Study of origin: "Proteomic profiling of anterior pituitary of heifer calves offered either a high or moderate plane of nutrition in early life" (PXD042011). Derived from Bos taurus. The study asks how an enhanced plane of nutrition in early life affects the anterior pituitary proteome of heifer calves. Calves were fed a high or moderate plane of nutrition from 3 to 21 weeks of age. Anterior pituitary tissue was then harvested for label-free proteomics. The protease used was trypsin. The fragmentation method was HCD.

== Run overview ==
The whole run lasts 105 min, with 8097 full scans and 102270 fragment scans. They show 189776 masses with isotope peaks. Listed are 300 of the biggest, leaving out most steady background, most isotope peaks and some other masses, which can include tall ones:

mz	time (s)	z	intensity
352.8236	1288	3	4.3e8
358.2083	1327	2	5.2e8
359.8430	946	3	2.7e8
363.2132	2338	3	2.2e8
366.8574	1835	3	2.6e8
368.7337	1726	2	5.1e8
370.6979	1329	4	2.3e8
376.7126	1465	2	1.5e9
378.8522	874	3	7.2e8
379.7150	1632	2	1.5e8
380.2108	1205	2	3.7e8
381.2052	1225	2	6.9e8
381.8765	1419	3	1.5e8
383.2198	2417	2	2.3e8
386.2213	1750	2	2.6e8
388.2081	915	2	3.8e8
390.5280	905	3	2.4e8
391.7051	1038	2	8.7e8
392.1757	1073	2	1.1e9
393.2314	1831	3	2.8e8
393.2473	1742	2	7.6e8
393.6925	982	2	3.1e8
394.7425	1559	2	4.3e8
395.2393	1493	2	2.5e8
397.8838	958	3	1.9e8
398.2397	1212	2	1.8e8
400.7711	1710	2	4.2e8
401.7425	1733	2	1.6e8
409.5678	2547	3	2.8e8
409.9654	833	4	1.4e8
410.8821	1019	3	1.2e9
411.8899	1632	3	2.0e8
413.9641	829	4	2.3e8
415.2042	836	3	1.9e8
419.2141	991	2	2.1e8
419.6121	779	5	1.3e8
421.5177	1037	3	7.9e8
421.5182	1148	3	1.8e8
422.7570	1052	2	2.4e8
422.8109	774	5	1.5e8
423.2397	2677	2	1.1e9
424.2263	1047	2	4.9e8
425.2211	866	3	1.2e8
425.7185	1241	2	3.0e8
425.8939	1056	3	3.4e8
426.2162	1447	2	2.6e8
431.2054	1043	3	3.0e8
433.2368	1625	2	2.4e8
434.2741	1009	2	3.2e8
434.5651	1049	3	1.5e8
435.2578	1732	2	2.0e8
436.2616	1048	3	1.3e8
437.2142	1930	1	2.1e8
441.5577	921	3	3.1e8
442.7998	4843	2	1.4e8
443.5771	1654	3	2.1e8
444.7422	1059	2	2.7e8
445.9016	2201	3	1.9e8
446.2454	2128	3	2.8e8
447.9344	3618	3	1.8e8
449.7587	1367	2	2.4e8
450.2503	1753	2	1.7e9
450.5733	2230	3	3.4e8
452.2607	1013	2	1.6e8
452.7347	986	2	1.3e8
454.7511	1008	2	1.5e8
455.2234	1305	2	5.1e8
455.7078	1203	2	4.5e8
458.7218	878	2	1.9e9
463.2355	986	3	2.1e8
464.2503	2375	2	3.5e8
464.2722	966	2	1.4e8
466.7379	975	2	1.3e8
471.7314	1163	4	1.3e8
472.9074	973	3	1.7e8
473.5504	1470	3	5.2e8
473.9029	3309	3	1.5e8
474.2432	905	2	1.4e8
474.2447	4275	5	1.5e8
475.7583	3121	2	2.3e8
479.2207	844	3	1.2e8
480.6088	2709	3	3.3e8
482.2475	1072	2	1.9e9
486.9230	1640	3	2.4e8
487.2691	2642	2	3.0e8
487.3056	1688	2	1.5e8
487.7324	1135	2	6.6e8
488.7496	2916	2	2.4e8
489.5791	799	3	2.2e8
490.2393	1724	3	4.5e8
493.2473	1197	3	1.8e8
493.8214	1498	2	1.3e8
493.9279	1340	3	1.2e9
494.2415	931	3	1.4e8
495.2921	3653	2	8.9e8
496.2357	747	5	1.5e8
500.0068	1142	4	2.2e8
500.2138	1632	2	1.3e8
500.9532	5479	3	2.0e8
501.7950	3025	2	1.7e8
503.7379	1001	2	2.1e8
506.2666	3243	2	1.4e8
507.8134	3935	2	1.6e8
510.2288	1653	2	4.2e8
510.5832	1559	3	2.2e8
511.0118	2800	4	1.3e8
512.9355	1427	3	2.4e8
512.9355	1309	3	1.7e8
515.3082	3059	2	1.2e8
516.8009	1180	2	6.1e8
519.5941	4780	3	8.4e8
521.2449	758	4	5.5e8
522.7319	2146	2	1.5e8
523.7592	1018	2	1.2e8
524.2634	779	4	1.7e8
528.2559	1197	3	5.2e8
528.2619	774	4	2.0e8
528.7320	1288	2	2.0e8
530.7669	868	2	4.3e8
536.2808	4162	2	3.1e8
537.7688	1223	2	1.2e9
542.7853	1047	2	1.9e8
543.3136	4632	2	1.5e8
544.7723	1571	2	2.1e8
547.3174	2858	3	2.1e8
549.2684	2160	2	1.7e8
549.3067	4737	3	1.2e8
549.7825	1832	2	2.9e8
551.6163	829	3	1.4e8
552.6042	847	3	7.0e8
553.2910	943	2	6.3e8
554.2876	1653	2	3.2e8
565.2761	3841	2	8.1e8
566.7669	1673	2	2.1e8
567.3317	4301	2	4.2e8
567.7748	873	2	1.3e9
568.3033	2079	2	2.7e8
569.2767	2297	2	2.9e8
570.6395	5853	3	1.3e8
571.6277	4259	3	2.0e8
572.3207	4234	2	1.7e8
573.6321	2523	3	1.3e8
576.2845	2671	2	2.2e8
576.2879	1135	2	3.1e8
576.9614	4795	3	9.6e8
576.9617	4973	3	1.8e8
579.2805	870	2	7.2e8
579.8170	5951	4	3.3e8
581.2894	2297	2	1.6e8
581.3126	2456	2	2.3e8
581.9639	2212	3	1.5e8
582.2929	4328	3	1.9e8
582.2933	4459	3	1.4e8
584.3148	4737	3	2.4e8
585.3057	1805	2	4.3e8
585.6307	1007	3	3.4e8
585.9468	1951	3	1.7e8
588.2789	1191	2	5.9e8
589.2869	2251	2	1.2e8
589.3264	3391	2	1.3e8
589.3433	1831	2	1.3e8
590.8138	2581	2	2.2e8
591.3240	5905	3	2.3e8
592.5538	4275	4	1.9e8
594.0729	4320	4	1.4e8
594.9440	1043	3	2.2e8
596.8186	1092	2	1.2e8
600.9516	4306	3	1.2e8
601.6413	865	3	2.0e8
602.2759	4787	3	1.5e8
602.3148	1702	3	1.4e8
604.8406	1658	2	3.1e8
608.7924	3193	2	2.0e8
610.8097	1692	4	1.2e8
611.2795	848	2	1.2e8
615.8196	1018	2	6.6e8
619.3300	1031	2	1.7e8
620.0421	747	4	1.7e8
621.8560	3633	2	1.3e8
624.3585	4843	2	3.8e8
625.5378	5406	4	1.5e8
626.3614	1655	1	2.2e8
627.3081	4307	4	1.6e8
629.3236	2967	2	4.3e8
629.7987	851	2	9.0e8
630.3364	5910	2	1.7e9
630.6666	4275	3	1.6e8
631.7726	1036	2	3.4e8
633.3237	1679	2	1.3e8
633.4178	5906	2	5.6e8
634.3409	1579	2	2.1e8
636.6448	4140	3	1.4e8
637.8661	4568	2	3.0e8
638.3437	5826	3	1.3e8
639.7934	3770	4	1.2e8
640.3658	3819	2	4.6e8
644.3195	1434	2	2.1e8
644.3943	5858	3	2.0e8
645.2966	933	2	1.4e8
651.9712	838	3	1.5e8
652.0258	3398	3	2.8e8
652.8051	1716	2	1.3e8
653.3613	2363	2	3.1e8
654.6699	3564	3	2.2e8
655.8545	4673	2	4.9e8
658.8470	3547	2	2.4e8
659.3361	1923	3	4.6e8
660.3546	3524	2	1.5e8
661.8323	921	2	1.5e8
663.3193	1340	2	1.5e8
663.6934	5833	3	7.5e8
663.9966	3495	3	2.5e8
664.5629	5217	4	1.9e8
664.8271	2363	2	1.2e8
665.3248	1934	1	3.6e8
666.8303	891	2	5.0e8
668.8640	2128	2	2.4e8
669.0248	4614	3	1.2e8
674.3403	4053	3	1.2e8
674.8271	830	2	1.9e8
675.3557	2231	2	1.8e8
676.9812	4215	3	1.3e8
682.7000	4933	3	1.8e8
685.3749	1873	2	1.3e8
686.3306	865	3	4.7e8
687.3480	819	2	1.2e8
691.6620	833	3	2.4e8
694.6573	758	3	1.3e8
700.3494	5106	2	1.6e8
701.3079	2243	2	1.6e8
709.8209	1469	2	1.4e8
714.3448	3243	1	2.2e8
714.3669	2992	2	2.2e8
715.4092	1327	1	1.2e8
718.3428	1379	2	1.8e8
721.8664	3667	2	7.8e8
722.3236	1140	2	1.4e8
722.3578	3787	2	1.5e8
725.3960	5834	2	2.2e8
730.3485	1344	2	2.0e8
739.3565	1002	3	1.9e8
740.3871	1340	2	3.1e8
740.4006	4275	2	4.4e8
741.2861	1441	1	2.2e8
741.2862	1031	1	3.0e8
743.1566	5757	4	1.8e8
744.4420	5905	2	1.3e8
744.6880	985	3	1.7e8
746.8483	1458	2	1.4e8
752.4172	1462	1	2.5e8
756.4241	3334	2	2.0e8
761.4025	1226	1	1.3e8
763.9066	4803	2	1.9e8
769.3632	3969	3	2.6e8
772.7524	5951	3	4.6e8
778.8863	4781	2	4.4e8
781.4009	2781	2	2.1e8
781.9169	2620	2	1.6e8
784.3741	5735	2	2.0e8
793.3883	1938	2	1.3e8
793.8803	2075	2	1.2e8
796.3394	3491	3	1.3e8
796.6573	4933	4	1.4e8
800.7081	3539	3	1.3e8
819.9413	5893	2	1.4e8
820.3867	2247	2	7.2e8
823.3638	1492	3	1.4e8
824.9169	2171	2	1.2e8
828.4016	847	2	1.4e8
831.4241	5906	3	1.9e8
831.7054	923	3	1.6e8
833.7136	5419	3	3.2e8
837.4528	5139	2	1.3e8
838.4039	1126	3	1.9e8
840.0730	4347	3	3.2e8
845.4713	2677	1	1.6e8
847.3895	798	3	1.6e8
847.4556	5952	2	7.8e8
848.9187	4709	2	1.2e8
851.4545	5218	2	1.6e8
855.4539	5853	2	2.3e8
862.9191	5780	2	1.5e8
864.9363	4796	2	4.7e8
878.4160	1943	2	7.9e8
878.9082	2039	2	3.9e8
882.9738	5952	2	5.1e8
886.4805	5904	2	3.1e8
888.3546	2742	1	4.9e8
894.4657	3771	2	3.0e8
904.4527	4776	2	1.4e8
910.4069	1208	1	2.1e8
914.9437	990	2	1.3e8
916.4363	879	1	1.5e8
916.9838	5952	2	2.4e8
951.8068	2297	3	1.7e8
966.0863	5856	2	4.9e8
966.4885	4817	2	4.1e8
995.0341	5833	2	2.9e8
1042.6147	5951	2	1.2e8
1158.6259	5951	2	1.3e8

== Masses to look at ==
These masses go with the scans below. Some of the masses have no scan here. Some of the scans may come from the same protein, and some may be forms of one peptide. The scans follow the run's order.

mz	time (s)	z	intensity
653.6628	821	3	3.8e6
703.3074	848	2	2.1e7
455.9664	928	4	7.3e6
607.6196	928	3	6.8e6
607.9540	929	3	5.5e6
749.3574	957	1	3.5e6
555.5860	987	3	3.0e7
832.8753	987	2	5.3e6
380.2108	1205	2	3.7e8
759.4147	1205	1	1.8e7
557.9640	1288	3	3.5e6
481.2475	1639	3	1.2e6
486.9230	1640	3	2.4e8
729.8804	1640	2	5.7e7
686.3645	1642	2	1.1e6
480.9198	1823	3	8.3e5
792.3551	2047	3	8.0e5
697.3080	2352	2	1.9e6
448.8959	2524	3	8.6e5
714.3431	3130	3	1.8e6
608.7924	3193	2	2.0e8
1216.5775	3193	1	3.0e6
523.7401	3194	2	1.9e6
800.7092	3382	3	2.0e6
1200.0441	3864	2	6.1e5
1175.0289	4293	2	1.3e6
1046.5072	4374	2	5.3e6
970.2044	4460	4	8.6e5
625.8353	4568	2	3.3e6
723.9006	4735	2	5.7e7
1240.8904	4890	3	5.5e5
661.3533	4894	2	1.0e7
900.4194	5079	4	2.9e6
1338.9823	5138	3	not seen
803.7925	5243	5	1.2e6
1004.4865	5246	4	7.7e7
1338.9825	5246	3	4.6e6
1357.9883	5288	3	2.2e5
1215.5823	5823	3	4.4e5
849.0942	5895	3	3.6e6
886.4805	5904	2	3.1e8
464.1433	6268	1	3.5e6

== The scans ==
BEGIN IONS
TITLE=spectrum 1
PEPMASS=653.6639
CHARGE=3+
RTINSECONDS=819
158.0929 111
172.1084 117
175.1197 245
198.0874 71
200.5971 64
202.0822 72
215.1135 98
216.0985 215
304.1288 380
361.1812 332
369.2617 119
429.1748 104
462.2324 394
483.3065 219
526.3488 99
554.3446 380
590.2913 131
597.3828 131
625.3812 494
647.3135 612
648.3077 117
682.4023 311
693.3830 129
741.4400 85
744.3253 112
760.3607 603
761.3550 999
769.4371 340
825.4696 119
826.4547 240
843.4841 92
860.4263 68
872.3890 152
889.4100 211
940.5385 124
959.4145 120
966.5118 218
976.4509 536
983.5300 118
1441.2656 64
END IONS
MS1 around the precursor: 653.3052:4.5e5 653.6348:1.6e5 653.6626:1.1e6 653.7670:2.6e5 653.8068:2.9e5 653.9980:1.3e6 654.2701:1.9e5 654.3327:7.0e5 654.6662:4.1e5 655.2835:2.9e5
Top candidate: RLVNAAGSGRSQNGQTGER with an M+1 precursor (55%); alternatively RLVNAAGSGRSQ[Deamidated]NGQTGER (20%); alternatively RLVNAAGSGRSQN[Deamidated]GQTGER (15%)
Deamidation and a 13C precursor both add about 1 Da.
Protein: Secretogranin-2 (SCG2, P20616)
Annotation for the leading candidate:
  158.0929 y1-NH3
  175.1197 y1
  198.0874 int(SQ-H2O)
  202.0822 int(GSG)
  216.0985 int(SQ)
  361.1812 y3
  369.2617 b3
  462.2324 y4
  483.3065 b4
  526.3488 a5
  554.3446 b5
  590.2913 y5
  597.3828 a6
  625.3812 b6
  647.3135 y6
  682.4023 b7
  741.4400 a8
  744.3253 y7-NH3
  761.3550 y7
  769.4371 b8
  826.4547 b9
  872.3890 y8-NH3
  889.4100 y8
  959.4145 y9-NH3
  976.4509 y9

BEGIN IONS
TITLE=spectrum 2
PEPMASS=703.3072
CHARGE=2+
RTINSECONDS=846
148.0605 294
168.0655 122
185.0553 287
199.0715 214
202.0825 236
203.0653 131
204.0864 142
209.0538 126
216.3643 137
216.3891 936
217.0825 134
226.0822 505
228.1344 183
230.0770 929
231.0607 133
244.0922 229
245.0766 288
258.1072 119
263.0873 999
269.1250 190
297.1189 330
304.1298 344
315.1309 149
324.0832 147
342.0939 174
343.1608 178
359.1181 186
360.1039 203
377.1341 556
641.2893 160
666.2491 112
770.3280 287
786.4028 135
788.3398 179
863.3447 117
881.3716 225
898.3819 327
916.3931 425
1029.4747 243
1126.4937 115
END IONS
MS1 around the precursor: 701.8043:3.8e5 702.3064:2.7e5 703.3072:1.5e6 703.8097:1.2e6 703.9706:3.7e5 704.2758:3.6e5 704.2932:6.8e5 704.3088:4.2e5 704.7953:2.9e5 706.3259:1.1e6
Top candidate: ENADKTEQINDE (99%)
Protein: Secretogranin-2 (SCG2, P20616)
Annotation:
  148.0605 y1
  202.0825 int(ND-CO)
  226.0822 b2-H2O
  228.1344 int(IN)
  230.0770 int(ND)
  244.0922 b2
  245.0766 y2-H2O
  258.1072 int(EQ)
  263.0873 y2
  297.1189 b3-H2O
  315.1309 b3
  343.1608 int(IND)
  359.1181 y3-H2O
  360.1039 y3-NH3
  377.1341 y3
  641.2893 b6-H2O
  770.3280 b7-H2O
  788.3398 b7
  898.3819 b8-H2O
  916.3931 b8
  1029.4747 b9
  1126.4937 b10-NH3

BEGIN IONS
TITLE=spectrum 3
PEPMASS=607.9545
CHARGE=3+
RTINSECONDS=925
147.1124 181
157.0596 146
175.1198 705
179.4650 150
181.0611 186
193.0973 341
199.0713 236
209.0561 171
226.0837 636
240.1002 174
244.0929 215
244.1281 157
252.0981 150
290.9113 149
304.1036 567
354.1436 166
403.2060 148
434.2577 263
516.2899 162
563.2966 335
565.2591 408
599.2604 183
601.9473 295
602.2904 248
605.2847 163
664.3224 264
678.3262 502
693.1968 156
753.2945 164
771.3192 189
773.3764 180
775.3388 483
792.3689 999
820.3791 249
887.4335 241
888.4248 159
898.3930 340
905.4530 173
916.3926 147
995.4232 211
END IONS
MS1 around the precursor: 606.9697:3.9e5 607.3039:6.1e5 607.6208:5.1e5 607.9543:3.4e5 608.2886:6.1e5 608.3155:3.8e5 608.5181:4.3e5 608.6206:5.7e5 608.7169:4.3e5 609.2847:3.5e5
Top candidate: ENADKTEQINDEMKR with an M+1 precursor (99%)
Protein: Secretogranin-2 (SCG2, P20616)
Annotation:
  175.1198 y1
  226.0837 b2-H2O
  244.0929 b2
  244.1281 int(DK)
  434.2577 y3
  563.2966 y4
  601.9473 parent-NH3+++
  678.3262 y5
  771.3192 b7-NH3
  775.3388 y6-NH3
  792.3689 y6
  887.4335 y7-H2O
  888.4248 y7-NH3
  898.3930 b8-H2O
  905.4530 y7
  916.3926 b8

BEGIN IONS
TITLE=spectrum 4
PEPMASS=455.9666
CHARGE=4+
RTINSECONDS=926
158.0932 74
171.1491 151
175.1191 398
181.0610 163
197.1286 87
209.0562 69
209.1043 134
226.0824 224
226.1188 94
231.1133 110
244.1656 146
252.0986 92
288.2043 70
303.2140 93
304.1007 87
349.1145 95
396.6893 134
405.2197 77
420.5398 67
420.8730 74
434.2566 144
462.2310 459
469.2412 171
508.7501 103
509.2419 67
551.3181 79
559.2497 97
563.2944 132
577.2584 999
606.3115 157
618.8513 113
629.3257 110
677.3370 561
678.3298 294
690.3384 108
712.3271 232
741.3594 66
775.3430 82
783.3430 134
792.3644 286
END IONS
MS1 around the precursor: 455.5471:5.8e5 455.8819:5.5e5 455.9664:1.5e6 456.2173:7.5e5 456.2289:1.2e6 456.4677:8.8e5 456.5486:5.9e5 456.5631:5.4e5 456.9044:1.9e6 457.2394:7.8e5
Compared with scan 2, this peptide measures about 415.24 Da heavier. Moved by the same mass: scan 2's y1 to 563.2944 (y4 here), y2 to 678.3298 (y5 here), y3 to 792.3644 (y6 here).
Top candidate: ENADKTEQINDEMKR (90%)
Protein: Secretogranin-2 (SCG2, P20616)
Annotation:
  158.0932 y1-NH3
  175.1191 y1
  226.0824 b2-H2O
  303.2140 y2
  396.6893 y6++
  434.2566 y3
  508.7501 y8-NH3++
  563.2944 y4
  678.3298 y5
  775.3430 y6-NH3
  792.3644 y6

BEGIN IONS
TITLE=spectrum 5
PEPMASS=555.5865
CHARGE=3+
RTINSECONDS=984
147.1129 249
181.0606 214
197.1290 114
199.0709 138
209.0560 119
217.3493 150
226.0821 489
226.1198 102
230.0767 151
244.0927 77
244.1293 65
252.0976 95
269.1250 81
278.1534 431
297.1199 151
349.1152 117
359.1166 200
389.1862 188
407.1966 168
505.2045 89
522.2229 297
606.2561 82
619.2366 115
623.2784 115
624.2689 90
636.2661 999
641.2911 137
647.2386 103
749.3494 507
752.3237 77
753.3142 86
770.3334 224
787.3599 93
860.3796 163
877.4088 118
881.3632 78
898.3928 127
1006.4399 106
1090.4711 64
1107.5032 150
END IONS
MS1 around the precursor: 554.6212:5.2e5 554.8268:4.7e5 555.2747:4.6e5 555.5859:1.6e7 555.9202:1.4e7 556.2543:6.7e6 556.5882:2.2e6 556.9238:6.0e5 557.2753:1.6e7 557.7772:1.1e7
Compared with scan 4, the neutral mass is about 156.10 Da lighter. Shifted by that mass: scan 4's y2 to 147.1129 (y1 here), y3 to 278.1534 (y2 here), y4 to 407.1966 (y3 here), y5 to 522.2229 (y4 here), y6 to 636.2661 (y5 here).
Top candidate: ENADKTEQINDEMK (99%)
Protein: Secretogranin-2 (SCG2, P20616)
Annotation:
  147.1129 y1
  226.0821 b2-H2O
  230.0767 int(ND)
  244.0927 b2
  244.1293 int(DK)
  278.1534 y2
  297.1199 b3-H2O
  389.1862 y3-H2O
  407.1966 y3
  522.2229 y4
  619.2366 y5-NH3
  636.2661 y5
  641.2911 b6-H2O
  749.3494 y6
  770.3334 b7-H2O
  860.3796 y7-NH3
  877.4088 y7
  898.3928 b8-H2O
  1090.4711 y9-NH3
  1107.5032 y9

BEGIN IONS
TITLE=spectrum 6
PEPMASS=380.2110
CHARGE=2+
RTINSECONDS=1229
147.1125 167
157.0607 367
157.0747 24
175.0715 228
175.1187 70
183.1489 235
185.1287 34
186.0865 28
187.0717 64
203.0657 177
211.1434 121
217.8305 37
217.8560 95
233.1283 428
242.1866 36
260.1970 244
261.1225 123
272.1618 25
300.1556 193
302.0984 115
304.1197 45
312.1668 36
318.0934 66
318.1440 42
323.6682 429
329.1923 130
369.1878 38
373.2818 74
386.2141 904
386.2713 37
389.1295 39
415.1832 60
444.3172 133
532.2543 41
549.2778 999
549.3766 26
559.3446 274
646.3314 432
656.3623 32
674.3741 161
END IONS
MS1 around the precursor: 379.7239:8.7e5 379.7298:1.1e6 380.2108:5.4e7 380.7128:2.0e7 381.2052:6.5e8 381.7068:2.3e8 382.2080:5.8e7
Top candidate: LPYGPGR (99%)
Protein: Secretogranin-2 (SCG2, P20616)
Annotation:
  175.1187 y1
  183.1489 a2
  211.1434 b2
  233.1283 int(PY-CO)
  261.1225 int(PY)
  312.1668 y3-NH3
  318.1440 int(PYG)
  323.6682 y6++
  329.1923 y3
  369.1878 y4-NH3
  386.2141 y4
  532.2543 y5-NH3
  549.2778 y5
  646.3314 y6
Likely interfering peptide: SDDALLK, 2+, precursor 381.21. Ions: y1 147.1125, b2 203.0657, y2 260.1970, b3 318.0934, y3 373.2818, b4 389.1295, y4 444.3172, y5 559.3446, y6 674.3741

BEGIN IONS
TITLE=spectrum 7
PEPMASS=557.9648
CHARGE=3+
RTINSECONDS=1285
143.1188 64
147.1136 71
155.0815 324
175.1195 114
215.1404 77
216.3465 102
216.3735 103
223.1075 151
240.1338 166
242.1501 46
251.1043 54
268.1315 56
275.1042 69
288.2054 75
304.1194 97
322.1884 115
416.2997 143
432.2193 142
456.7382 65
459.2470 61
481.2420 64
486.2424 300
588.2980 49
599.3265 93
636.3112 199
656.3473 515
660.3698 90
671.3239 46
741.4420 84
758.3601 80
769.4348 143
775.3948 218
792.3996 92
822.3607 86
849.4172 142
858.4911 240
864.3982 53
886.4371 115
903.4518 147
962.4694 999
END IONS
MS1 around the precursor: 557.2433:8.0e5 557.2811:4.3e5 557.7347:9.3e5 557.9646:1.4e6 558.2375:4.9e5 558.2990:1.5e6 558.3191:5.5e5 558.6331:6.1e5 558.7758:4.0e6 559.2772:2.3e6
Top candidate: [Carbamidomethyl]-RSGQLGLQDEDLRK (65%)
Protein: Secretogranin-2 (SCG2, P20616), if the peptide is right
Annotation:
  147.1136 y1
  416.2997 y3
  486.2424 b4
  599.3265 b5
  656.3473 b6
  660.3698 y5
  741.4420 a7
  758.3601 y6-NH3
  769.4348 b7
  775.3948 y6
  886.4371 y7-NH3
  903.4518 y7

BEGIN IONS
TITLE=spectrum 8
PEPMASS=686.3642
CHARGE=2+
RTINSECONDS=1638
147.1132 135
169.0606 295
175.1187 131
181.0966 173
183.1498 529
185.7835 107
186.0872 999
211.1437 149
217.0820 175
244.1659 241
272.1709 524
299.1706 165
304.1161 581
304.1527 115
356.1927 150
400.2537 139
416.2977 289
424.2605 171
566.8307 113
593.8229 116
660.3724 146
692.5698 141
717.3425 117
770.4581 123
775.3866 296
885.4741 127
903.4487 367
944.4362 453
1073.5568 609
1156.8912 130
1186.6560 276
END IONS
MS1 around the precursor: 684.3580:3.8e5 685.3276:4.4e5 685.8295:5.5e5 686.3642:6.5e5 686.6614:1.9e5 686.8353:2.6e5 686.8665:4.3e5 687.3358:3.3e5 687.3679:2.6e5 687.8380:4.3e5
Top candidate: GQLGLQDEDLRK (99%)
Protein: Secretogranin-2 (SCG2, P20616)
Annotation:
  147.1132 y1
  169.0606 b2-NH3
  186.0872 b2
  299.1706 b3
  356.1927 b4
  416.2977 y3
  593.8229 y10++
  660.3724 y5
  775.3866 y6
  903.4487 y7
  1073.5568 y9
  1186.6560 y10

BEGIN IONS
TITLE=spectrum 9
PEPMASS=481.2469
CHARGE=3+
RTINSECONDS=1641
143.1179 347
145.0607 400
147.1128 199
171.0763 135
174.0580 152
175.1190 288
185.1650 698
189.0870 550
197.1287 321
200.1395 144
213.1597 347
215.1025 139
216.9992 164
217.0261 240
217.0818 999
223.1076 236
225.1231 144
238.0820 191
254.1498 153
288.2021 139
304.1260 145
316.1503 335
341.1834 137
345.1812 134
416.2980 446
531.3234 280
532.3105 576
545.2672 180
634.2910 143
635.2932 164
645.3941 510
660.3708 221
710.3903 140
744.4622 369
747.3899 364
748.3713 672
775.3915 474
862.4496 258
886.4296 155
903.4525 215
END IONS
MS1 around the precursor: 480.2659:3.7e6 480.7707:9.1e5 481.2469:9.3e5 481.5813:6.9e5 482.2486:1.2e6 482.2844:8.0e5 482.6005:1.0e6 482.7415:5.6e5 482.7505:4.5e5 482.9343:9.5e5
Compared with scan 8, the neutral mass is about 70.01 Da heavier. Shared peaks include that scan's y1, y3, y5, y6 and y7.
Top candidate: SGQ[Ammonia-loss]LGLQDEDLRK (70%)
Protein: Secretogranin-2 (SCG2, P20616), if the peptide is right
Annotation:
  145.0607 b2
  147.1128 y1
  200.1395 y3-NH3++
  238.0820 b3-H2O
  416.2980 y3
  531.3234 y4
  660.3708 y5
  775.3915 y6
  886.4296 y7-NH3
  903.4525 y7

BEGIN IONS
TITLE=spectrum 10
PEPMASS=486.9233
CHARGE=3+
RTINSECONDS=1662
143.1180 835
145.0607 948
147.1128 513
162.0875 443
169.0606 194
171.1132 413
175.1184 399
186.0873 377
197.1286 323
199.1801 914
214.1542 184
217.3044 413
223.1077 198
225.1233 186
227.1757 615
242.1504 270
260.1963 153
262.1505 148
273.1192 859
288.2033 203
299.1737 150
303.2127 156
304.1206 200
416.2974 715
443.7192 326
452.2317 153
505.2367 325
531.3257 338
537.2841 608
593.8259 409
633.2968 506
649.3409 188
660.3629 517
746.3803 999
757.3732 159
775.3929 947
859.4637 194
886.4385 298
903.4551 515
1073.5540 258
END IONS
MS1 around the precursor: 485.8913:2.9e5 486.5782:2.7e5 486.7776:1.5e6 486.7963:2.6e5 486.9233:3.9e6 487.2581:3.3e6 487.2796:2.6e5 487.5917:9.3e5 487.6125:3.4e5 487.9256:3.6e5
Relative to scan 8, this peptide measures about 87.03 Da heavier. Recurring here: scan 8's y1, y3, y5, y6, y7, y9 and y10++. Shifted by that mass: that scan's b2 to 273.1192 (b3 here).
Top candidate: SGQLGLQDEDLRK (99%)
Protein: Secretogranin-2 (SCG2, P20616)
Annotation:
  143.1180 int(LG-CO)
  145.0607 b2
  147.1128 y1
  171.1132 int(LG)
  186.0873 int(GQ)
  214.1542 int(QL-CO)
  242.1504 int(QL)
  273.1192 b3
  299.1737 int(GQL)
  303.2127 y2
  416.2974 y3
  443.7192 y7-NH3++
  452.2317 y7++
  531.3257 y4
  537.2841 y9++
  593.8259 y10++
  649.3409 y11-NH3++
  660.3629 y5
  775.3929 y6
  903.4551 y7
  1073.5540 y9

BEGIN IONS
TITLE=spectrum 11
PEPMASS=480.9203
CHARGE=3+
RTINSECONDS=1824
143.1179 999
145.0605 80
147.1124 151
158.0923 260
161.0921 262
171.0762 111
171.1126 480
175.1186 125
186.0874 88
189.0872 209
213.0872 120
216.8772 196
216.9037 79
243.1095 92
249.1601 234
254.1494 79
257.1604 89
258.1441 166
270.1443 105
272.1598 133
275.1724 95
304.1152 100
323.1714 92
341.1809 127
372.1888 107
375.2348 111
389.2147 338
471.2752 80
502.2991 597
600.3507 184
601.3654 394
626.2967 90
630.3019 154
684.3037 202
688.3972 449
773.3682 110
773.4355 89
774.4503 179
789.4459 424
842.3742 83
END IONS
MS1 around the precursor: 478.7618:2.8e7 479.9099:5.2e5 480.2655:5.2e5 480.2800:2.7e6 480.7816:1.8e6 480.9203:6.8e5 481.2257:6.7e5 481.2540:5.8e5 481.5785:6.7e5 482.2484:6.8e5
Top candidate: unidentified

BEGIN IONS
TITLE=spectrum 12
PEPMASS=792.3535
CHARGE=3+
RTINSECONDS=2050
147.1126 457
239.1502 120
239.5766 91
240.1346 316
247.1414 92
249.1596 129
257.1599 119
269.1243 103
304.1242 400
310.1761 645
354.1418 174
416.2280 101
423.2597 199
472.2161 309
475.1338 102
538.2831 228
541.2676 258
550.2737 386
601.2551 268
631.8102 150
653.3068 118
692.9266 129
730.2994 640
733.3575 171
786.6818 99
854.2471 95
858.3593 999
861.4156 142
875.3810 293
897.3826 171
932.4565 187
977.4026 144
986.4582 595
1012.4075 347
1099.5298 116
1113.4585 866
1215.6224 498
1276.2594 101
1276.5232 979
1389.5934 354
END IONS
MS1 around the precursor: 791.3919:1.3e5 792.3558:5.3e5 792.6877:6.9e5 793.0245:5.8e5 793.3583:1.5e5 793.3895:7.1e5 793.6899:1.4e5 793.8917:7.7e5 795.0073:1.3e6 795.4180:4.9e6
Top candidate: ERADEEQKLYTDDEDDIYK (99%)
Protein: Secretogranin-2 (SCG2, P20616)
Annotation:
  147.1126 y1
  257.1599 int(QK)
  269.1243 b2-NH3
  310.1761 y2
  423.2597 y3
  472.2161 b4
  475.1338 int(DDED)
  538.2831 y4
  541.2676 b9-H2O++
  550.2737 b9++
  601.2551 b5
  631.8102 b10++
  653.3068 y5
  730.2994 b6
  786.6818 parent-NH3+++
  858.3593 b7
  897.3826 y7
  986.4582 b8
  1012.4075 y8
  1099.5298 b9
  1113.4585 y9
  1276.5232 y10
  1389.5934 y11

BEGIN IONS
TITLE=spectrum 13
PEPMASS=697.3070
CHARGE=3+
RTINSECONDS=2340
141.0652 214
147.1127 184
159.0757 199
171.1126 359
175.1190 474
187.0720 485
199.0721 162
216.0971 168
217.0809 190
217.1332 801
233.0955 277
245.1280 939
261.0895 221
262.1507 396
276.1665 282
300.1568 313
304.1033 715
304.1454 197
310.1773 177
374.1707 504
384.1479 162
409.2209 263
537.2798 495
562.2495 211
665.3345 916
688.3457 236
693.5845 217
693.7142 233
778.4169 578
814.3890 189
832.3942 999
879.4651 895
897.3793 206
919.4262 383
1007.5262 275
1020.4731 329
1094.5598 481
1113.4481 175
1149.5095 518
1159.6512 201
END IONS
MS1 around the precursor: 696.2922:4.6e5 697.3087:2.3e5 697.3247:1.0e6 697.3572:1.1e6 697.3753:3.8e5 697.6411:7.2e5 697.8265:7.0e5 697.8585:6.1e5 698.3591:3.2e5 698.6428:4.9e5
Compared with scan 12, this peptide measures about 285.14 Da lighter. The peaks in common include scan 12's y1, y2, y7 and y9. Moved by the same mass: that scan's b4 to 187.0720 (b2 here), b9 to 814.3890 (b7 here).
Top candidate: ADEEQKLYTDDEDDIYK (90%)
Protein: Secretogranin-2 (SCG2, P20616)
Annotation:
  147.1127 y1
  159.0757 a2
  187.0720 b2
  310.1773 y2
  814.3890 b7
  897.3793 y7
  1113.4481 y9
Likely interfering peptide: LGESQTLQQFSR, 2+, precursor 697.36. Ions: b2 171.1126, y1 175.1190, y2 262.1507, b3 300.1568, y3 409.2209, y4 537.2798, y5 665.3345, y6 778.4169, y7 879.4651, y8 1007.5262, y9 1094.5598

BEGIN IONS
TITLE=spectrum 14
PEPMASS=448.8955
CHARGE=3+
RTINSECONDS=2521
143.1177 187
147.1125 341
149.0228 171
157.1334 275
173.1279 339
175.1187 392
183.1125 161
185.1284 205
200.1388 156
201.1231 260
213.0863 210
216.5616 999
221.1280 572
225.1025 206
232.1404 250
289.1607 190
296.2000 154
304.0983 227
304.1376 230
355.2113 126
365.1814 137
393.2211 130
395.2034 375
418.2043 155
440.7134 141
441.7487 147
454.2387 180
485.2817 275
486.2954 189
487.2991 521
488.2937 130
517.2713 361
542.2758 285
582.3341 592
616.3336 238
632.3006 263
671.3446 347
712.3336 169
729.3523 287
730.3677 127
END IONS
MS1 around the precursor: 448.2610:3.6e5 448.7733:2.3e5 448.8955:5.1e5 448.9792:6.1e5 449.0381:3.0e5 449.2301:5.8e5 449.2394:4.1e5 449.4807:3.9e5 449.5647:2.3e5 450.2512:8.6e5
Top candidate: KAVWMPDVENR (99%)
Protein: Secretogranin-2 (SCG2, P20616)
Annotation:
  175.1187 y1
  183.1125 b2-NH3
  200.1388 b2
  289.1607 y2
  365.1814 y6++
  418.2043 y3
  485.2817 b4
  517.2713 y4
  616.3336 b5
  632.3006 y5
  712.3336 y6-NH3
  729.3523 y6

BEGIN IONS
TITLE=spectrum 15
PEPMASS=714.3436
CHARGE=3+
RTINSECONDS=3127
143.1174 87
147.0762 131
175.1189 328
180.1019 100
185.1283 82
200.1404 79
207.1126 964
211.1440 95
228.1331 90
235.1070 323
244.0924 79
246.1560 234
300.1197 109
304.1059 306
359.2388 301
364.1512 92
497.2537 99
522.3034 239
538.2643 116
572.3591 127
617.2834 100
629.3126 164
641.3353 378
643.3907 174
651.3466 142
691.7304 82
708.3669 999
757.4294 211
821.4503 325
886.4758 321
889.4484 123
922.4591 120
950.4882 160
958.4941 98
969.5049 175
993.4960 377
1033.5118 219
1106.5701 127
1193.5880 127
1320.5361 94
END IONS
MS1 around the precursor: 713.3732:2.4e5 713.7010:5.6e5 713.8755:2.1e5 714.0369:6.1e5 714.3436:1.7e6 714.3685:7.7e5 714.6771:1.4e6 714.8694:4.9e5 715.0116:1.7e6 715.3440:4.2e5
Top candidate: AYENLNDKDQELGEYLAR (99%)
Protein: Secretogranin-2 (SCG2, P20616)
Annotation:
  175.1189 y1
  185.1283 int(LA)
  200.1404 int(NL-CO)
  207.1126 a2
  228.1331 int(NL)
  235.1070 b2
  244.0924 int(EN)
  246.1560 y2
  359.2388 y3
  364.1512 b3
  522.3034 y4
  651.3466 y5
  708.3669 y6
  821.4503 y7
  889.4484 y15++
  950.4882 y8
  1193.5880 y10

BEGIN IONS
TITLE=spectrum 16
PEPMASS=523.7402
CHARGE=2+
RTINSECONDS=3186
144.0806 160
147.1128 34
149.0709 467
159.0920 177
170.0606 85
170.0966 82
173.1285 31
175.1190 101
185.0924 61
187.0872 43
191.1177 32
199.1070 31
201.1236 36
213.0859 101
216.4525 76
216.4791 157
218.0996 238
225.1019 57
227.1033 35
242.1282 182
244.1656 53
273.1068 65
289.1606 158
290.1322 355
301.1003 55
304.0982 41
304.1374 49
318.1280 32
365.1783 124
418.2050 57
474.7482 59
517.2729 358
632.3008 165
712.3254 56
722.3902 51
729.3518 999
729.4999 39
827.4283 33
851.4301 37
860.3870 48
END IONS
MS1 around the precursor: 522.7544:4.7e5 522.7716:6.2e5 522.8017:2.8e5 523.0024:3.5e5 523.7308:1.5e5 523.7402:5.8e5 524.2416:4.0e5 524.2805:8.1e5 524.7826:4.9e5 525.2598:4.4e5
Against scan 14, the neutral mass is about 298.20 Da lighter. Recurring here: scan 14's y1, y2, y3, y4, y5, y6 and y6++. Moved by the same mass: that scan's b5 to 318.1280 (b2 here).
Top candidate: WMPDVENR (99%)
Protein: Secretogranin-2 (SCG2, P20616)
Annotation:
  159.0920 imm. W
  175.1190 y1
  185.0924 int(PD-CO)
  213.0859 int(PD)
  289.1606 y2
  290.1322 a2
  318.1280 b2
  365.1783 y6++
  418.2050 y3
  517.2729 y4
  632.3008 y5
  712.3254 y6-NH3
  729.3518 y6
  860.3870 y7

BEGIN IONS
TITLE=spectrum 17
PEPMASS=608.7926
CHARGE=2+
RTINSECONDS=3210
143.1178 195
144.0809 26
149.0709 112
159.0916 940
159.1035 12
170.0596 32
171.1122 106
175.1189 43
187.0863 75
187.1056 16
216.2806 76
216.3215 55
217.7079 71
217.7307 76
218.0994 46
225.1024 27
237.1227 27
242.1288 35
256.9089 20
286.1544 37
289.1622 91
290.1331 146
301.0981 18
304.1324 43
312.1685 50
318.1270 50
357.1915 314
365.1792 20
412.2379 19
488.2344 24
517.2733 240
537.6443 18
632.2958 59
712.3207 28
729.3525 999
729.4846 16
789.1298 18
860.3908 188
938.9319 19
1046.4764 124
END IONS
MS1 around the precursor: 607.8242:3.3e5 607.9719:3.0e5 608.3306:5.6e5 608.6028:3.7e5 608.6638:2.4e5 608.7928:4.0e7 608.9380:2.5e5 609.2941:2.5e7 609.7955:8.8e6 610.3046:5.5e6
Compared with scan 14, this peptide measures about 128.09 Da lighter. Recurring here: that scan's y1, y2, y4, y5, y6 and y6++. Shifted by that mass: scan 14's b4 to 357.1915 (b3 here), b5 to 488.2344 (b4 here).
Top candidate: AVWMPDVENR (99%)
Protein: Secretogranin-2 (SCG2, P20616)
Annotation:
  143.1178 a2
  159.0916 imm. W
  171.1122 b2
  175.1189 y1
  286.1544 int(VW)
  289.1622 y2
  290.1331 int(WM-CO)
  318.1270 int(WM)
  357.1915 b3
  365.1792 y6++
  488.2344 b4
  517.2733 y4
  632.2958 y5
  712.3207 y6-NH3
  729.3525 y6
  860.3908 y7
  1046.4764 y8

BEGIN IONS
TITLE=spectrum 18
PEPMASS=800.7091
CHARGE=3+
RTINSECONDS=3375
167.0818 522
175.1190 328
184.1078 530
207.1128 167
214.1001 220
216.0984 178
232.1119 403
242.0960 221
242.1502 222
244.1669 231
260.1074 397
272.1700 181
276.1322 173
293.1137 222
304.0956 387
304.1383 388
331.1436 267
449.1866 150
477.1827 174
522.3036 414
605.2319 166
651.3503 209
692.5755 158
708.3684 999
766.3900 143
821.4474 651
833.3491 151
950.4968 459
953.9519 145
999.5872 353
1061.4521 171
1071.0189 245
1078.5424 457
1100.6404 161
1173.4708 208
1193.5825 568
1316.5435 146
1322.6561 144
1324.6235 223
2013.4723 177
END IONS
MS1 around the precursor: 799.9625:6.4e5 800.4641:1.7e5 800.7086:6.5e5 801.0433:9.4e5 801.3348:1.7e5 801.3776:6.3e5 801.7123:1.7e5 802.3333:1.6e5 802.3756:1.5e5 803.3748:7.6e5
Against scan 15, this peptide measures about 259.10 Da heavier. The peaks in common include that scan's y1, y4, y5, y6, y7, y8 and y10.
Top candidate: QMAYENLNDKDQELGEYLAR (99%)
Protein: Secretogranin-2 (SCG2, P20616)
Annotation:
  175.1190 y1
  232.1119 a2
  242.0960 b2-H2O
  260.1074 b2
  293.1137 int(YE)
  331.1436 b3
  477.1827 b4-NH3
  522.3036 y4
  605.2319 b5-H2O
  651.3503 y5
  708.3684 y6
  821.4474 y7
  833.3491 b7-NH3
  950.4968 y8
  953.9519 y16++
  1061.4521 b9-H2O
  1071.0189 y18++
  1078.5424 y9
  1193.5825 y10

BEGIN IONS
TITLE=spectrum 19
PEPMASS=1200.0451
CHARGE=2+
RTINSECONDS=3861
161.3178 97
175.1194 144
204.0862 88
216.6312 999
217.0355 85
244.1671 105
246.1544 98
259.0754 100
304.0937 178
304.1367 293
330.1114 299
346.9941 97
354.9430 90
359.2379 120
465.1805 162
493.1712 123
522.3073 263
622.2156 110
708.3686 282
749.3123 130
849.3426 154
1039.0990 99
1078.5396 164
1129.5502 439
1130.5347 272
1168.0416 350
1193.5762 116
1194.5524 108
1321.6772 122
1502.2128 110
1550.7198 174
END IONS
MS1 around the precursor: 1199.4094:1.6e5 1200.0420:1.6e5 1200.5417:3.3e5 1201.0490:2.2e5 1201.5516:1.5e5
Relative to scan 18, this peptide measures about 1.03 Da lighter. The peaks in common include scan 18's y1, y4, y6, y9 and y10. Shifted by that mass: scan 18's b2 to 259.0754, b3 to 330.1114.
Top candidate: [Gln->pyro-Glu]-QM[Oxidation]AYENLNDKDQELGEYLAR (99%)
Protein: Secretogranin-2 (SCG2, P20616)
Annotation:
  175.1194 y1
  246.1544 y2
  259.0754 b2
  330.1114 b3
  359.2379 y3
  465.1805 a4
  493.1712 b4
  522.3073 y4
  622.2156 b5
  708.3686 y6
  849.3426 b7
  1078.5396 y9
  1168.0416 parent-CH4SO++
  1193.5762 y10
  1321.6772 y11
  1550.7198 y13

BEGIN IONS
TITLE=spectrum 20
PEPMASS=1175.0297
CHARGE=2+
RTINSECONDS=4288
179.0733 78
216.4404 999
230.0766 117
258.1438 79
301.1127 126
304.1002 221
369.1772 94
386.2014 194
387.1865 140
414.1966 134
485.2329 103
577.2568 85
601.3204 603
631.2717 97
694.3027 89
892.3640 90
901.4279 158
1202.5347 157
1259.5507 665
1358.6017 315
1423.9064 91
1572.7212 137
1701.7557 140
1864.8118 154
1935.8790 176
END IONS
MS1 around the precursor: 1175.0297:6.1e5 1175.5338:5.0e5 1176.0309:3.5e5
Top candidate: AN[Deamidated]NIAYEDVVGGEDWNPVEEK (65%); alternatively ANN[Deamidated]IAYEDVVGGEDWNPVEEK (35%)
Too few site-determining ions to place the modification firmly.
Protein: Secretogranin-2 (SCG2, P20616)
Annotation for the leading candidate:
  230.0766 int(N[Deamidated]N)
  258.1438 y2-H2O
  301.1127 b3
  386.2014 a4
  387.1865 y3-H2O
  414.1966 b4
  485.2329 b5
  601.3204 y5
  631.2717 b6-NH3
  892.3640 b8
  901.4279 y7
  1202.5347 y10
  1259.5507 y11
  1358.6017 y12
  1572.7212 y14
  1701.7557 y15
  1864.8118 y16
  1935.8790 y17

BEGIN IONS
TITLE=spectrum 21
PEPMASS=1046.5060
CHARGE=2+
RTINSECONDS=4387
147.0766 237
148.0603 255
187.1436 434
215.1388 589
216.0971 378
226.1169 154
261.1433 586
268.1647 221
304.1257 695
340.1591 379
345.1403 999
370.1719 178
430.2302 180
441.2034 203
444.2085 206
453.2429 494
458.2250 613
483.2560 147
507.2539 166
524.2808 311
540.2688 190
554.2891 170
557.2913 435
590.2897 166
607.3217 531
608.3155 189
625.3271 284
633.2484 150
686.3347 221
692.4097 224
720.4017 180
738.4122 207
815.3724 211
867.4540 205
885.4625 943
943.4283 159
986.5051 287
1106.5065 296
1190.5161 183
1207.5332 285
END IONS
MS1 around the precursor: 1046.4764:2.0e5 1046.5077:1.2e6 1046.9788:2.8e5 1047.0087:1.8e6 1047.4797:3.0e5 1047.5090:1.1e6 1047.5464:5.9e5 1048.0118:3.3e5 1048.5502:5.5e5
Top candidate: TNEIVEEQYTPQNLATLE (99%)
Protein: Secretogranin-2 (SCG2, P20616)
Annotation:
  148.0603 y1
  187.1436 int(TL-CO)
  215.1388 int(TL)
  216.0971 b2
  226.1169 int(PQ)
  261.1433 y2
  340.1591 int(PQN)
  345.1403 b3
  430.2302 a4
  441.2034 b4-NH3
  453.2429 int(PQNL)
  458.2250 b4
  524.2808 int(PQNLA)
  540.2688 b5-NH3
  557.2913 b5
  625.3271 int(PQNLAT)
  686.3347 b6
  815.3724 b7
  867.4540 y8-H2O
  885.4625 y8
  943.4283 b8
  986.5051 y9
  1106.5065 b9
  1190.5161 b10-NH3
  1207.5332 b10

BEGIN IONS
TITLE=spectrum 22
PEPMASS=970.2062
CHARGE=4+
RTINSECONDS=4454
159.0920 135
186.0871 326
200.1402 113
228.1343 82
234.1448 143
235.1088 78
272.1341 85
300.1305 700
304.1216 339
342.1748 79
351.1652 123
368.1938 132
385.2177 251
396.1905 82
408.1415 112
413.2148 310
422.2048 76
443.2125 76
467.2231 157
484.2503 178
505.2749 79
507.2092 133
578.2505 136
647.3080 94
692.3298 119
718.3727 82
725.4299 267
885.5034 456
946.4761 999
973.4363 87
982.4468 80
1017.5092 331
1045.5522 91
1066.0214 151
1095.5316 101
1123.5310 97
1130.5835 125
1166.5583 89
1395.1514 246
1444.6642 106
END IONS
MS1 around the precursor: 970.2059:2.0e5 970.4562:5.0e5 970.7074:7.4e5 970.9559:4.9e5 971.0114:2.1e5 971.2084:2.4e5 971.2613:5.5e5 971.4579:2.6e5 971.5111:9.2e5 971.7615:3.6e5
Top candidate: ANNIAYEDVVGGEDWNPVEEKIESQTQEEVRDSK (90%)
Protein: Secretogranin-2 (SCG2, P20616)
Annotation:
  159.0920 imm. W
  186.0871 b2
  200.1402 int(NI-CO)
  228.1343 int(NI)
  234.1448 y2
  235.1088 int(AY)
  272.1341 a3
  300.1305 b3
  342.1748 int(NNI)
  385.2177 a4
  396.1905 b4-NH3
  408.1415 int(YED)
  413.2148 b4
  443.2125 int(EDVV)
  467.2231 b5-NH3
  484.2503 b5
  505.2749 y4
  507.2092 int(YEDV)
  647.3080 b6
  973.4363 b9-NH3
  1017.5092 y17++
  1066.0214 y18++
  1395.1514 y24++
  1444.6642 b26++

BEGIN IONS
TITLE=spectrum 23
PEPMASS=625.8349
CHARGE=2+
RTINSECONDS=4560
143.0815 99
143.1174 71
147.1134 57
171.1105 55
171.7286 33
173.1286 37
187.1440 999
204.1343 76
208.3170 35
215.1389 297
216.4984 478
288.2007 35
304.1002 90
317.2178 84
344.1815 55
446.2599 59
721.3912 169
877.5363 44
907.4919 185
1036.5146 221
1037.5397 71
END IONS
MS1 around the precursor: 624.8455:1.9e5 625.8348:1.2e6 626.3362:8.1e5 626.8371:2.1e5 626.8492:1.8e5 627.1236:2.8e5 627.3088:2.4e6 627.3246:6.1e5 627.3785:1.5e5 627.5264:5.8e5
Top candidate: TLESVFQELGK (99%)
Protein: Secretogranin-2 (SCG2, P20616)
Annotation:
  147.1134 y1
  187.1440 a2
  204.1343 y2
  215.1389 b2
  317.2178 y3
  344.1815 b3
  446.2599 y4
  721.3912 y6
  907.4919 y8

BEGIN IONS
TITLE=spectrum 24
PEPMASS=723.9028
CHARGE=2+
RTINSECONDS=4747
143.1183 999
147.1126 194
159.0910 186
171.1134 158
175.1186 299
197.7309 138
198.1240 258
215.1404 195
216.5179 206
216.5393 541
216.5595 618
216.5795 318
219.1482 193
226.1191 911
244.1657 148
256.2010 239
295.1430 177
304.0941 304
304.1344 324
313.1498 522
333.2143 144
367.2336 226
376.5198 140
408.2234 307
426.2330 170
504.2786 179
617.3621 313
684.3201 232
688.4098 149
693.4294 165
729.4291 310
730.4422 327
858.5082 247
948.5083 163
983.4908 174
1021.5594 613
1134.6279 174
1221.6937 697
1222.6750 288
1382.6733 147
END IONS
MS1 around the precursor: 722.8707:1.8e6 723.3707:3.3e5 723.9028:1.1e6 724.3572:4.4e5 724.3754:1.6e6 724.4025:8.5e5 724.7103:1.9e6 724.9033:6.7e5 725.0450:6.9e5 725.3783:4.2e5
Top candidate: PQSIYQLIEISR (99%)
Protein: Secretogranin-2 (SCG2, P20616)
Annotation:
  175.1186 y1
  198.1240 a2
  226.1191 b2
  295.1430 b3-H2O
  313.1498 b3
  408.2234 b4-H2O
  426.2330 b4
  504.2786 y4
  617.3621 y5
  730.4422 y6
  858.5082 y7
  1021.5594 y8
  1221.6937 y10

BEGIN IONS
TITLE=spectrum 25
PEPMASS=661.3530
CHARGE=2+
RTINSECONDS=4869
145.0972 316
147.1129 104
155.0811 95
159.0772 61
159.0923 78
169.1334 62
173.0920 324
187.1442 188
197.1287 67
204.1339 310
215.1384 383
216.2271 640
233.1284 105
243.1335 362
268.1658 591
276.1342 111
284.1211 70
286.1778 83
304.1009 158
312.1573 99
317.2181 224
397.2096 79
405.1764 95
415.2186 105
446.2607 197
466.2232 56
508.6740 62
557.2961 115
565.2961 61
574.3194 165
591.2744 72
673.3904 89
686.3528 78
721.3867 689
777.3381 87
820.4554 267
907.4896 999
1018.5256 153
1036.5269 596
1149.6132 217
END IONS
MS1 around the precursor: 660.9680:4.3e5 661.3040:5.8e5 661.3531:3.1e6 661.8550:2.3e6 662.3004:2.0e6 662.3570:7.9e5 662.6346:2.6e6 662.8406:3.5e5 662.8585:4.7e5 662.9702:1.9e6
Against scan 23, this peptide measures about 71.04 Da heavier. The peaks in common include that scan's y1, y2, y3, y4, y6 and y8. Moved by the same mass: scan 23's b2 to 286.1778 (b3 here), b3 to 415.2186 (b4 here).
Top candidate: ATLESVFQELGK (99%)
Protein: Secretogranin-2 (SCG2, P20616)
Annotation:
  145.0972 a2
  147.1129 y1
  155.0811 b2-H2O
  173.0920 b2
  187.1442 int(TL-CO)
  197.1287 int(TL-H2O)
  204.1339 y2
  215.1384 int(TL)
  243.1335 int(LE)
  268.1658 b3-H2O
  276.1342 int(FQ)
  286.1778 b3
  317.2181 y3
  397.2096 b4-H2O
  405.1764 int(FQE)
  415.2186 b4
  446.2607 y4
  557.2961 y5-NH3
  574.3194 y5
  721.3867 y6
  820.4554 y7
  907.4896 y8
  1018.5256 y9-H2O
  1036.5269 y9
  1149.6132 y10

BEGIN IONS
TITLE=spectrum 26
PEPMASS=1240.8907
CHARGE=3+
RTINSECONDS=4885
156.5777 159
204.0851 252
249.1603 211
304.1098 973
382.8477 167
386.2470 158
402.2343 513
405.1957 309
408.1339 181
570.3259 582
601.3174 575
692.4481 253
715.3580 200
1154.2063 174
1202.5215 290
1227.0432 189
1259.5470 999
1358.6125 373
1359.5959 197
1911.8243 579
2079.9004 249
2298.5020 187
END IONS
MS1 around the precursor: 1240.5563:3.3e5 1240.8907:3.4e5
Top candidate: LYTDDEDDIYKANNIAYEDVVGGEDWNPVEEK with an M+2 precursor (60%)
Protein: Secretogranin-2 (SCG2, P20616), if the peptide is right
Annotation:
  249.1603 a2
  405.1957 y3
  601.3174 y5
  715.3580 y6
  1202.5215 y10
  1259.5470 y11
  1358.6125 y12

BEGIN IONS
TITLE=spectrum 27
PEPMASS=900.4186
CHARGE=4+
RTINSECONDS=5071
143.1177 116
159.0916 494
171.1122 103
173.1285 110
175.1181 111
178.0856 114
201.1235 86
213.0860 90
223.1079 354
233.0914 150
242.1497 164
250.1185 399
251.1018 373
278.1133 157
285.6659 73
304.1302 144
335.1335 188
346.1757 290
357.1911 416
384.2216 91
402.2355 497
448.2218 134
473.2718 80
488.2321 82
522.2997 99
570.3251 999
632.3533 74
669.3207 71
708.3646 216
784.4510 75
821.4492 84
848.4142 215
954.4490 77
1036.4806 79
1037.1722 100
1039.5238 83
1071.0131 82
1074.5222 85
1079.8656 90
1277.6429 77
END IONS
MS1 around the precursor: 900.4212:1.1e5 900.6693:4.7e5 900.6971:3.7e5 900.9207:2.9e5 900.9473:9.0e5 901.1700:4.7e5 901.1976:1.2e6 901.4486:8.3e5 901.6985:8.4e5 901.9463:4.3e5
Top candidate: AVWMPDVENRQMAYEN[Deamidated]LNDKDQELGEYLAR (30%); alternatively AVWMPDVENRQMAYENLN[Deamidated]DKDQELGEYLAR (30%); alternatively AVWMPDVEN[Deamidated]RQMAYENLNDKDQELGEYLAR (15%)
Too few site-determining ions to place the modification firmly.
Protein: Secretogranin-2 (SCG2, P20616), if the peptide is right
Annotation for the leading candidate:
  143.1177 a2
  159.0916 imm. W
  171.1122 b2
  175.1181 y1
  346.1757 y6-NH3++
  357.1911 b3
  488.2321 b4
  522.2997 y4
  708.3646 y6
  821.4492 y7
  954.4490 y16++

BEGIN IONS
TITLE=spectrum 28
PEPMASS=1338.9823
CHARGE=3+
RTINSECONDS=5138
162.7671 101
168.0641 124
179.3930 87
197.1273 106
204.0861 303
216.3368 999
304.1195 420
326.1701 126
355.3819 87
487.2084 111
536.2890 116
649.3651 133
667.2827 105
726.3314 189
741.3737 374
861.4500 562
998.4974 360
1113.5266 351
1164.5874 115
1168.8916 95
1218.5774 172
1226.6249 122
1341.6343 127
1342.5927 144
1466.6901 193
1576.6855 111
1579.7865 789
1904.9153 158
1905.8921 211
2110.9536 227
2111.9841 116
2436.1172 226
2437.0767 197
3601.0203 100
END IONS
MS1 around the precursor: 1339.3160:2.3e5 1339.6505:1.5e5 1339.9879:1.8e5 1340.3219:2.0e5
Top candidate: TGEKPVEPEQELEIPVEPEDISEVDLDHPDLFQNK (90%)
Protein: Secretogranin-2 (SCG2, P20616)
Annotation:
  197.1273 int(PV)
  326.1701 int(PVE)
  536.2890 y4
  649.3651 y5
  726.3314 int(PEQELE)
  741.3737 b7
  861.4500 y7
  998.4974 y8
  1113.5266 y9
  1218.5774 y21++
  1226.6249 y10
  1341.6343 y11
  1466.6901 b13
  1579.7865 b14
  1904.9153 b17
  2110.9536 y18
  2436.1172 y21

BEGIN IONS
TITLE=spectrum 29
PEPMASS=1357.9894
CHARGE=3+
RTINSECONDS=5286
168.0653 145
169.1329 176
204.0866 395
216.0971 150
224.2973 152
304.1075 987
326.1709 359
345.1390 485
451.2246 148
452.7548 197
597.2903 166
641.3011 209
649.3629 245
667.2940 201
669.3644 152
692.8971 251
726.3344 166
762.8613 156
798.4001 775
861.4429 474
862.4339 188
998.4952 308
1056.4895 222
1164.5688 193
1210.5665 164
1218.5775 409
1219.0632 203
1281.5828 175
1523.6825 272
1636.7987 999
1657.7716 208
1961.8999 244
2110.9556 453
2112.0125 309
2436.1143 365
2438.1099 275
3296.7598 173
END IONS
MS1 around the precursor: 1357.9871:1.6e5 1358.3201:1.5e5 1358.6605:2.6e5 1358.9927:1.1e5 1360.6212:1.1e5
Top candidate: [Carbamidomethyl]-TGEKPVEPEQELEIPVEPEDISEVDLDHPDLFQNK (40%)
Protein: Secretogranin-2 (SCG2, P20616), if the peptide is right
Annotation:
  216.0971 b2
  326.1709 b6-H2O++
  345.1390 b3
  641.3011 b11++
  649.3629 y5
  667.2940 int(PVEPED)
  669.3644 b6
  798.4001 b7
  861.4429 y7
  998.4952 y8
  1218.5775 y21++
  1281.5828 b11
  1636.7987 b14
  2110.9556 y18
  2436.1143 y21

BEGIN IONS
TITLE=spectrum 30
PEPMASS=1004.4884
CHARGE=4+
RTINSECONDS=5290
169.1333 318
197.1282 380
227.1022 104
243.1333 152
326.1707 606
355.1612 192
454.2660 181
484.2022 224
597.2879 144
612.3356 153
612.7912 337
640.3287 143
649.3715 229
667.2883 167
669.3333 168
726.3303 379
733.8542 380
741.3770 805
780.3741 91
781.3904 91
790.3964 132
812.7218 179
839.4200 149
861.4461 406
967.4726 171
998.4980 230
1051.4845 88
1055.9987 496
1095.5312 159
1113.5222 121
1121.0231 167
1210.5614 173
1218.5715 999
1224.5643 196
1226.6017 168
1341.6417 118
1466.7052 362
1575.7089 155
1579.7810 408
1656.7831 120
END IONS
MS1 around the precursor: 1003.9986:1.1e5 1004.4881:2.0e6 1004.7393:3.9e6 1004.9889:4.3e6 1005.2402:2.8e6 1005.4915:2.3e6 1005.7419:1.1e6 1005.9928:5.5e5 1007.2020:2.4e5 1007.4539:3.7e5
Same neutral mass as scan 28, at another charge, but 3 min later. Shared peaks include scan 28's b13, b14, y5, y7, y8, y9, y11 and y21++.
Top candidate: TGEKPVEPEQELEIPVEPEDISEVDLDHPDLFQNK (99%)
Protein: Secretogranin-2 (SCG2, P20616)
Annotation:
  169.1333 int(PV-CO)
  197.1282 int(PV)
  227.1022 int(EP)
  243.1333 int(EL)
  326.1707 int(PVE)
  355.1612 int(PEQ)
  454.2660 int(EKPV)
  484.2022 int(EPEQ)
  597.2879 int(PEQEL)
  612.3356 b6
  612.7912 b11++
  649.3715 y5
  667.2883 int(PVEPED)
  669.3333 b12++
  726.3303 int(PEQELE)
  733.8542 b13++
  741.3770 b7
  780.3741 y20+++
  781.3904 b14-H2O++
  790.3964 b14++
  812.7218 y21+++
  861.4461 y7
  967.4726 b9
  998.4980 y8
  1055.9987 y18++
  1095.5312 b10
  1113.5222 y9
  1218.5715 y21++
  1224.5643 b11
  1341.6417 y11
  1466.7052 b13
  1579.7810 b14
  1656.7831 y14

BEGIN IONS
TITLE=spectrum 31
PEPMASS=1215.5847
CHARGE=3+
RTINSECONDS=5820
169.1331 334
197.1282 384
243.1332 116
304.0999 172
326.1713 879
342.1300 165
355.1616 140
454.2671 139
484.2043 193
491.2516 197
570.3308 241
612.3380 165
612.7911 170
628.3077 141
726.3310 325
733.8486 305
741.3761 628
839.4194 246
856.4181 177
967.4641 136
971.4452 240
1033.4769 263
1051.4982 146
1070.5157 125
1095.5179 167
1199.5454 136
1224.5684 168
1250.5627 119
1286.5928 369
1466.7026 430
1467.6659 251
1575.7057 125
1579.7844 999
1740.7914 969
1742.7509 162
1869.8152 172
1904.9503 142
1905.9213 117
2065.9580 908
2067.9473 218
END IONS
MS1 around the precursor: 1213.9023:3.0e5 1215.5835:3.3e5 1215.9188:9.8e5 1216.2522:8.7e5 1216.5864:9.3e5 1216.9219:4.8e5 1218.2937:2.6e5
Compared with scan 30, this peptide measures about 370.19 Da lighter. The peaks in common include scan 30's b7, b9, b10, b11, b11++, b13, b13++ and b14. Moved by the same mass, divided by the ion's charge: scan 30's y7 to 491.2516 (y4 here), y8 to 628.3077 (y5 here), y11 to 971.4452 (y8 here), y14 to 1286.5928 (y11 here), y21++ to 1033.4769 (y18++ here).
Top candidate: TGEKPVEPEQELEIPVEPEDISEVDLDHPDLF (99%)
Protein: Secretogranin-2 (SCG2, P20616)
Annotation:
  169.1331 int(PV-CO)
  197.1282 int(PV)
  243.1332 int(EL)
  326.1713 int(PVE)
  342.1300 int(PED)
  355.1616 int(PEQ)
  454.2671 int(EKPV)
  484.2043 int(EPEQ)
  491.2516 y4
  612.3380 b6
  612.7911 b11++
  628.3077 y5
  726.3310 int(PEQELE)
  733.8486 b13++
  741.3761 b7
  856.4181 y7
  967.4641 b9
  971.4452 y8
  1033.4769 y18++
  1070.5157 y9
  1095.5179 b10
  1199.5454 y10
  1224.5684 b11
  1286.5928 y11
  1466.7026 b13
  1579.7844 b14
  1740.7914 y15
  1869.8152 y16
  1904.9503 b17
  2065.9580 y18

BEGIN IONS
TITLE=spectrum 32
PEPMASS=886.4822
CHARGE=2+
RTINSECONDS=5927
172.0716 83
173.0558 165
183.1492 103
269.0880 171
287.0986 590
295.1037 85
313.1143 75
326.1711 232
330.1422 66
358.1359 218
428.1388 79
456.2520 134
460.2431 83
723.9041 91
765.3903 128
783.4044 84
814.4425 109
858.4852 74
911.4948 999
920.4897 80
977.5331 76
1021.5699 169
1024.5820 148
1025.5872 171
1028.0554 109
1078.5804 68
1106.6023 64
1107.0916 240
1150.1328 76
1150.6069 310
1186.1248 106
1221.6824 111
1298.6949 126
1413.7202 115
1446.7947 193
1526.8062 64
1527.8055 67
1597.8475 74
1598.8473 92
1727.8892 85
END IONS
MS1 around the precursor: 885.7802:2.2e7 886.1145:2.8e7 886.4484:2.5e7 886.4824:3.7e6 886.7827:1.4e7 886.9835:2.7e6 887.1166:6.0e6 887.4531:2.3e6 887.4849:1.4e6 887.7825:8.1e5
Top candidate: PLDPQSIYQLIEISR (70%)
Protein: Secretogranin-2 (SCG2, P20616), if the peptide is right
Annotation:
  183.1492 a2
  326.1711 b3
  723.9041 y12++
  1021.5699 y8
  1221.6824 y10
  1446.7947 y12
  1597.8475 b14
  1598.8473 b14 isotope

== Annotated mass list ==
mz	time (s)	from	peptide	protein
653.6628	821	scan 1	RLVNAAGSGRSQNGQTGER with an M+1 precursor (uncertain)	SCG2
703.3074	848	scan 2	ENADKTEQINDE	SCG2
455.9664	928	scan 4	ENADKTEQINDEMKR	SCG2
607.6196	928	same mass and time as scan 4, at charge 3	ENADKTEQINDEMKR	SCG2
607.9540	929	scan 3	ENADKTEQINDEMKR with an M+1 precursor	SCG2
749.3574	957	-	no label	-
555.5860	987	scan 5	ENADKTEQINDEMK	SCG2
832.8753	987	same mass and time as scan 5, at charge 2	ENADKTEQINDEMK	SCG2
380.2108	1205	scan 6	LPYGPGR	SCG2
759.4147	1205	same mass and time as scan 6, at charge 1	LPYGPGR	SCG2
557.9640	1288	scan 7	[Carbamidomethyl]-RSGQLGLQDEDLRK (uncertain)	SCG2, if the peptide is right
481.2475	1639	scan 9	SGQ[Ammonia-loss]LGLQDEDLRK (uncertain)	SCG2, if the peptide is right
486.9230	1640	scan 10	SGQLGLQDEDLRK	SCG2
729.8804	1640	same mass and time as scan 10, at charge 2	SGQLGLQDEDLRK	SCG2
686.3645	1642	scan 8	GQLGLQDEDLRK	SCG2
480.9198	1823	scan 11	no label	-
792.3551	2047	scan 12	ERADEEQKLYTDDEDDIYK	SCG2
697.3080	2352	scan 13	ADEEQKLYTDDEDDIYK	SCG2
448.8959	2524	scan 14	KAVWMPDVENR	SCG2
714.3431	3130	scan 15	AYENLNDKDQELGEYLAR	SCG2
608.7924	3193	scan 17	AVWMPDVENR	SCG2
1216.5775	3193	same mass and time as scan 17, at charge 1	AVWMPDVENR	SCG2
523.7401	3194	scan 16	WMPDVENR	SCG2
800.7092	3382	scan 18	QMAYENLNDKDQELGEYLAR	SCG2
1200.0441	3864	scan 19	[Gln->pyro-Glu]-QM[Oxidation]AYENLNDKDQELGEYLAR	SCG2
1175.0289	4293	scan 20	AN[Deamidated]NIAYEDVVGGEDWNPVEEK (site uncertain)	SCG2
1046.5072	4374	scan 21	TNEIVEEQYTPQNLATLE	SCG2
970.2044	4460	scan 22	ANNIAYEDVVGGEDWNPVEEKIESQTQEEVRDSK	SCG2
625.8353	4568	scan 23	TLESVFQELGK	SCG2
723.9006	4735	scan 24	PQSIYQLIEISR	SCG2
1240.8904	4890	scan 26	LYTDDEDDIYKANNIAYEDVVGGEDWNPVEEK with an M+2 precursor (uncertain)	SCG2, if the peptide is right
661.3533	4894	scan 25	ATLESVFQELGK	SCG2
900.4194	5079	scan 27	AVWMPDVENRQMAYEN[Deamidated]LNDKDQELGEYLAR (only a guess)	SCG2, if the peptide is right
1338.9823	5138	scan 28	TGEKPVEPEQELEIPVEPEDISEVDLDHPDLFQNK	SCG2
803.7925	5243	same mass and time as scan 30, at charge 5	TGEKPVEPEQELEIPVEPEDISEVDLDHPDLFQNK	SCG2
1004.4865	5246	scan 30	TGEKPVEPEQELEIPVEPEDISEVDLDHPDLFQNK	SCG2
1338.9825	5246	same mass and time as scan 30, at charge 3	TGEKPVEPEQELEIPVEPEDISEVDLDHPDLFQNK	SCG2
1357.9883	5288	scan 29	[Carbamidomethyl]-TGEKPVEPEQELEIPVEPEDISEVDLDHPDLFQNK (only a guess)	SCG2, if the peptide is right
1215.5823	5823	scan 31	TGEKPVEPEQELEIPVEPEDISEVDLDHPDLF	SCG2
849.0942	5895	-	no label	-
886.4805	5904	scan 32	PLDPQSIYQLIEISR (uncertain)	SCG2, if the peptide is right
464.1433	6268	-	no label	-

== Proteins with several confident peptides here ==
- Scans 1, 2, 3, 4, 5, 6, 8, 10, 12, 13, 14, 15, 16, 17, 18, 19, 20, 21, 22, 23, 24, 25, 28, 30 and 31: 22 peptides of Secretogranin-2 (SCG2, P20616). These scans cover residues 181-206, 216-296, 315-333, 344-355, 370-404, 462-468 and 476-506 of its 613 residues. Scans 7, 9, 26, 27, 29 and 32 may belong here too.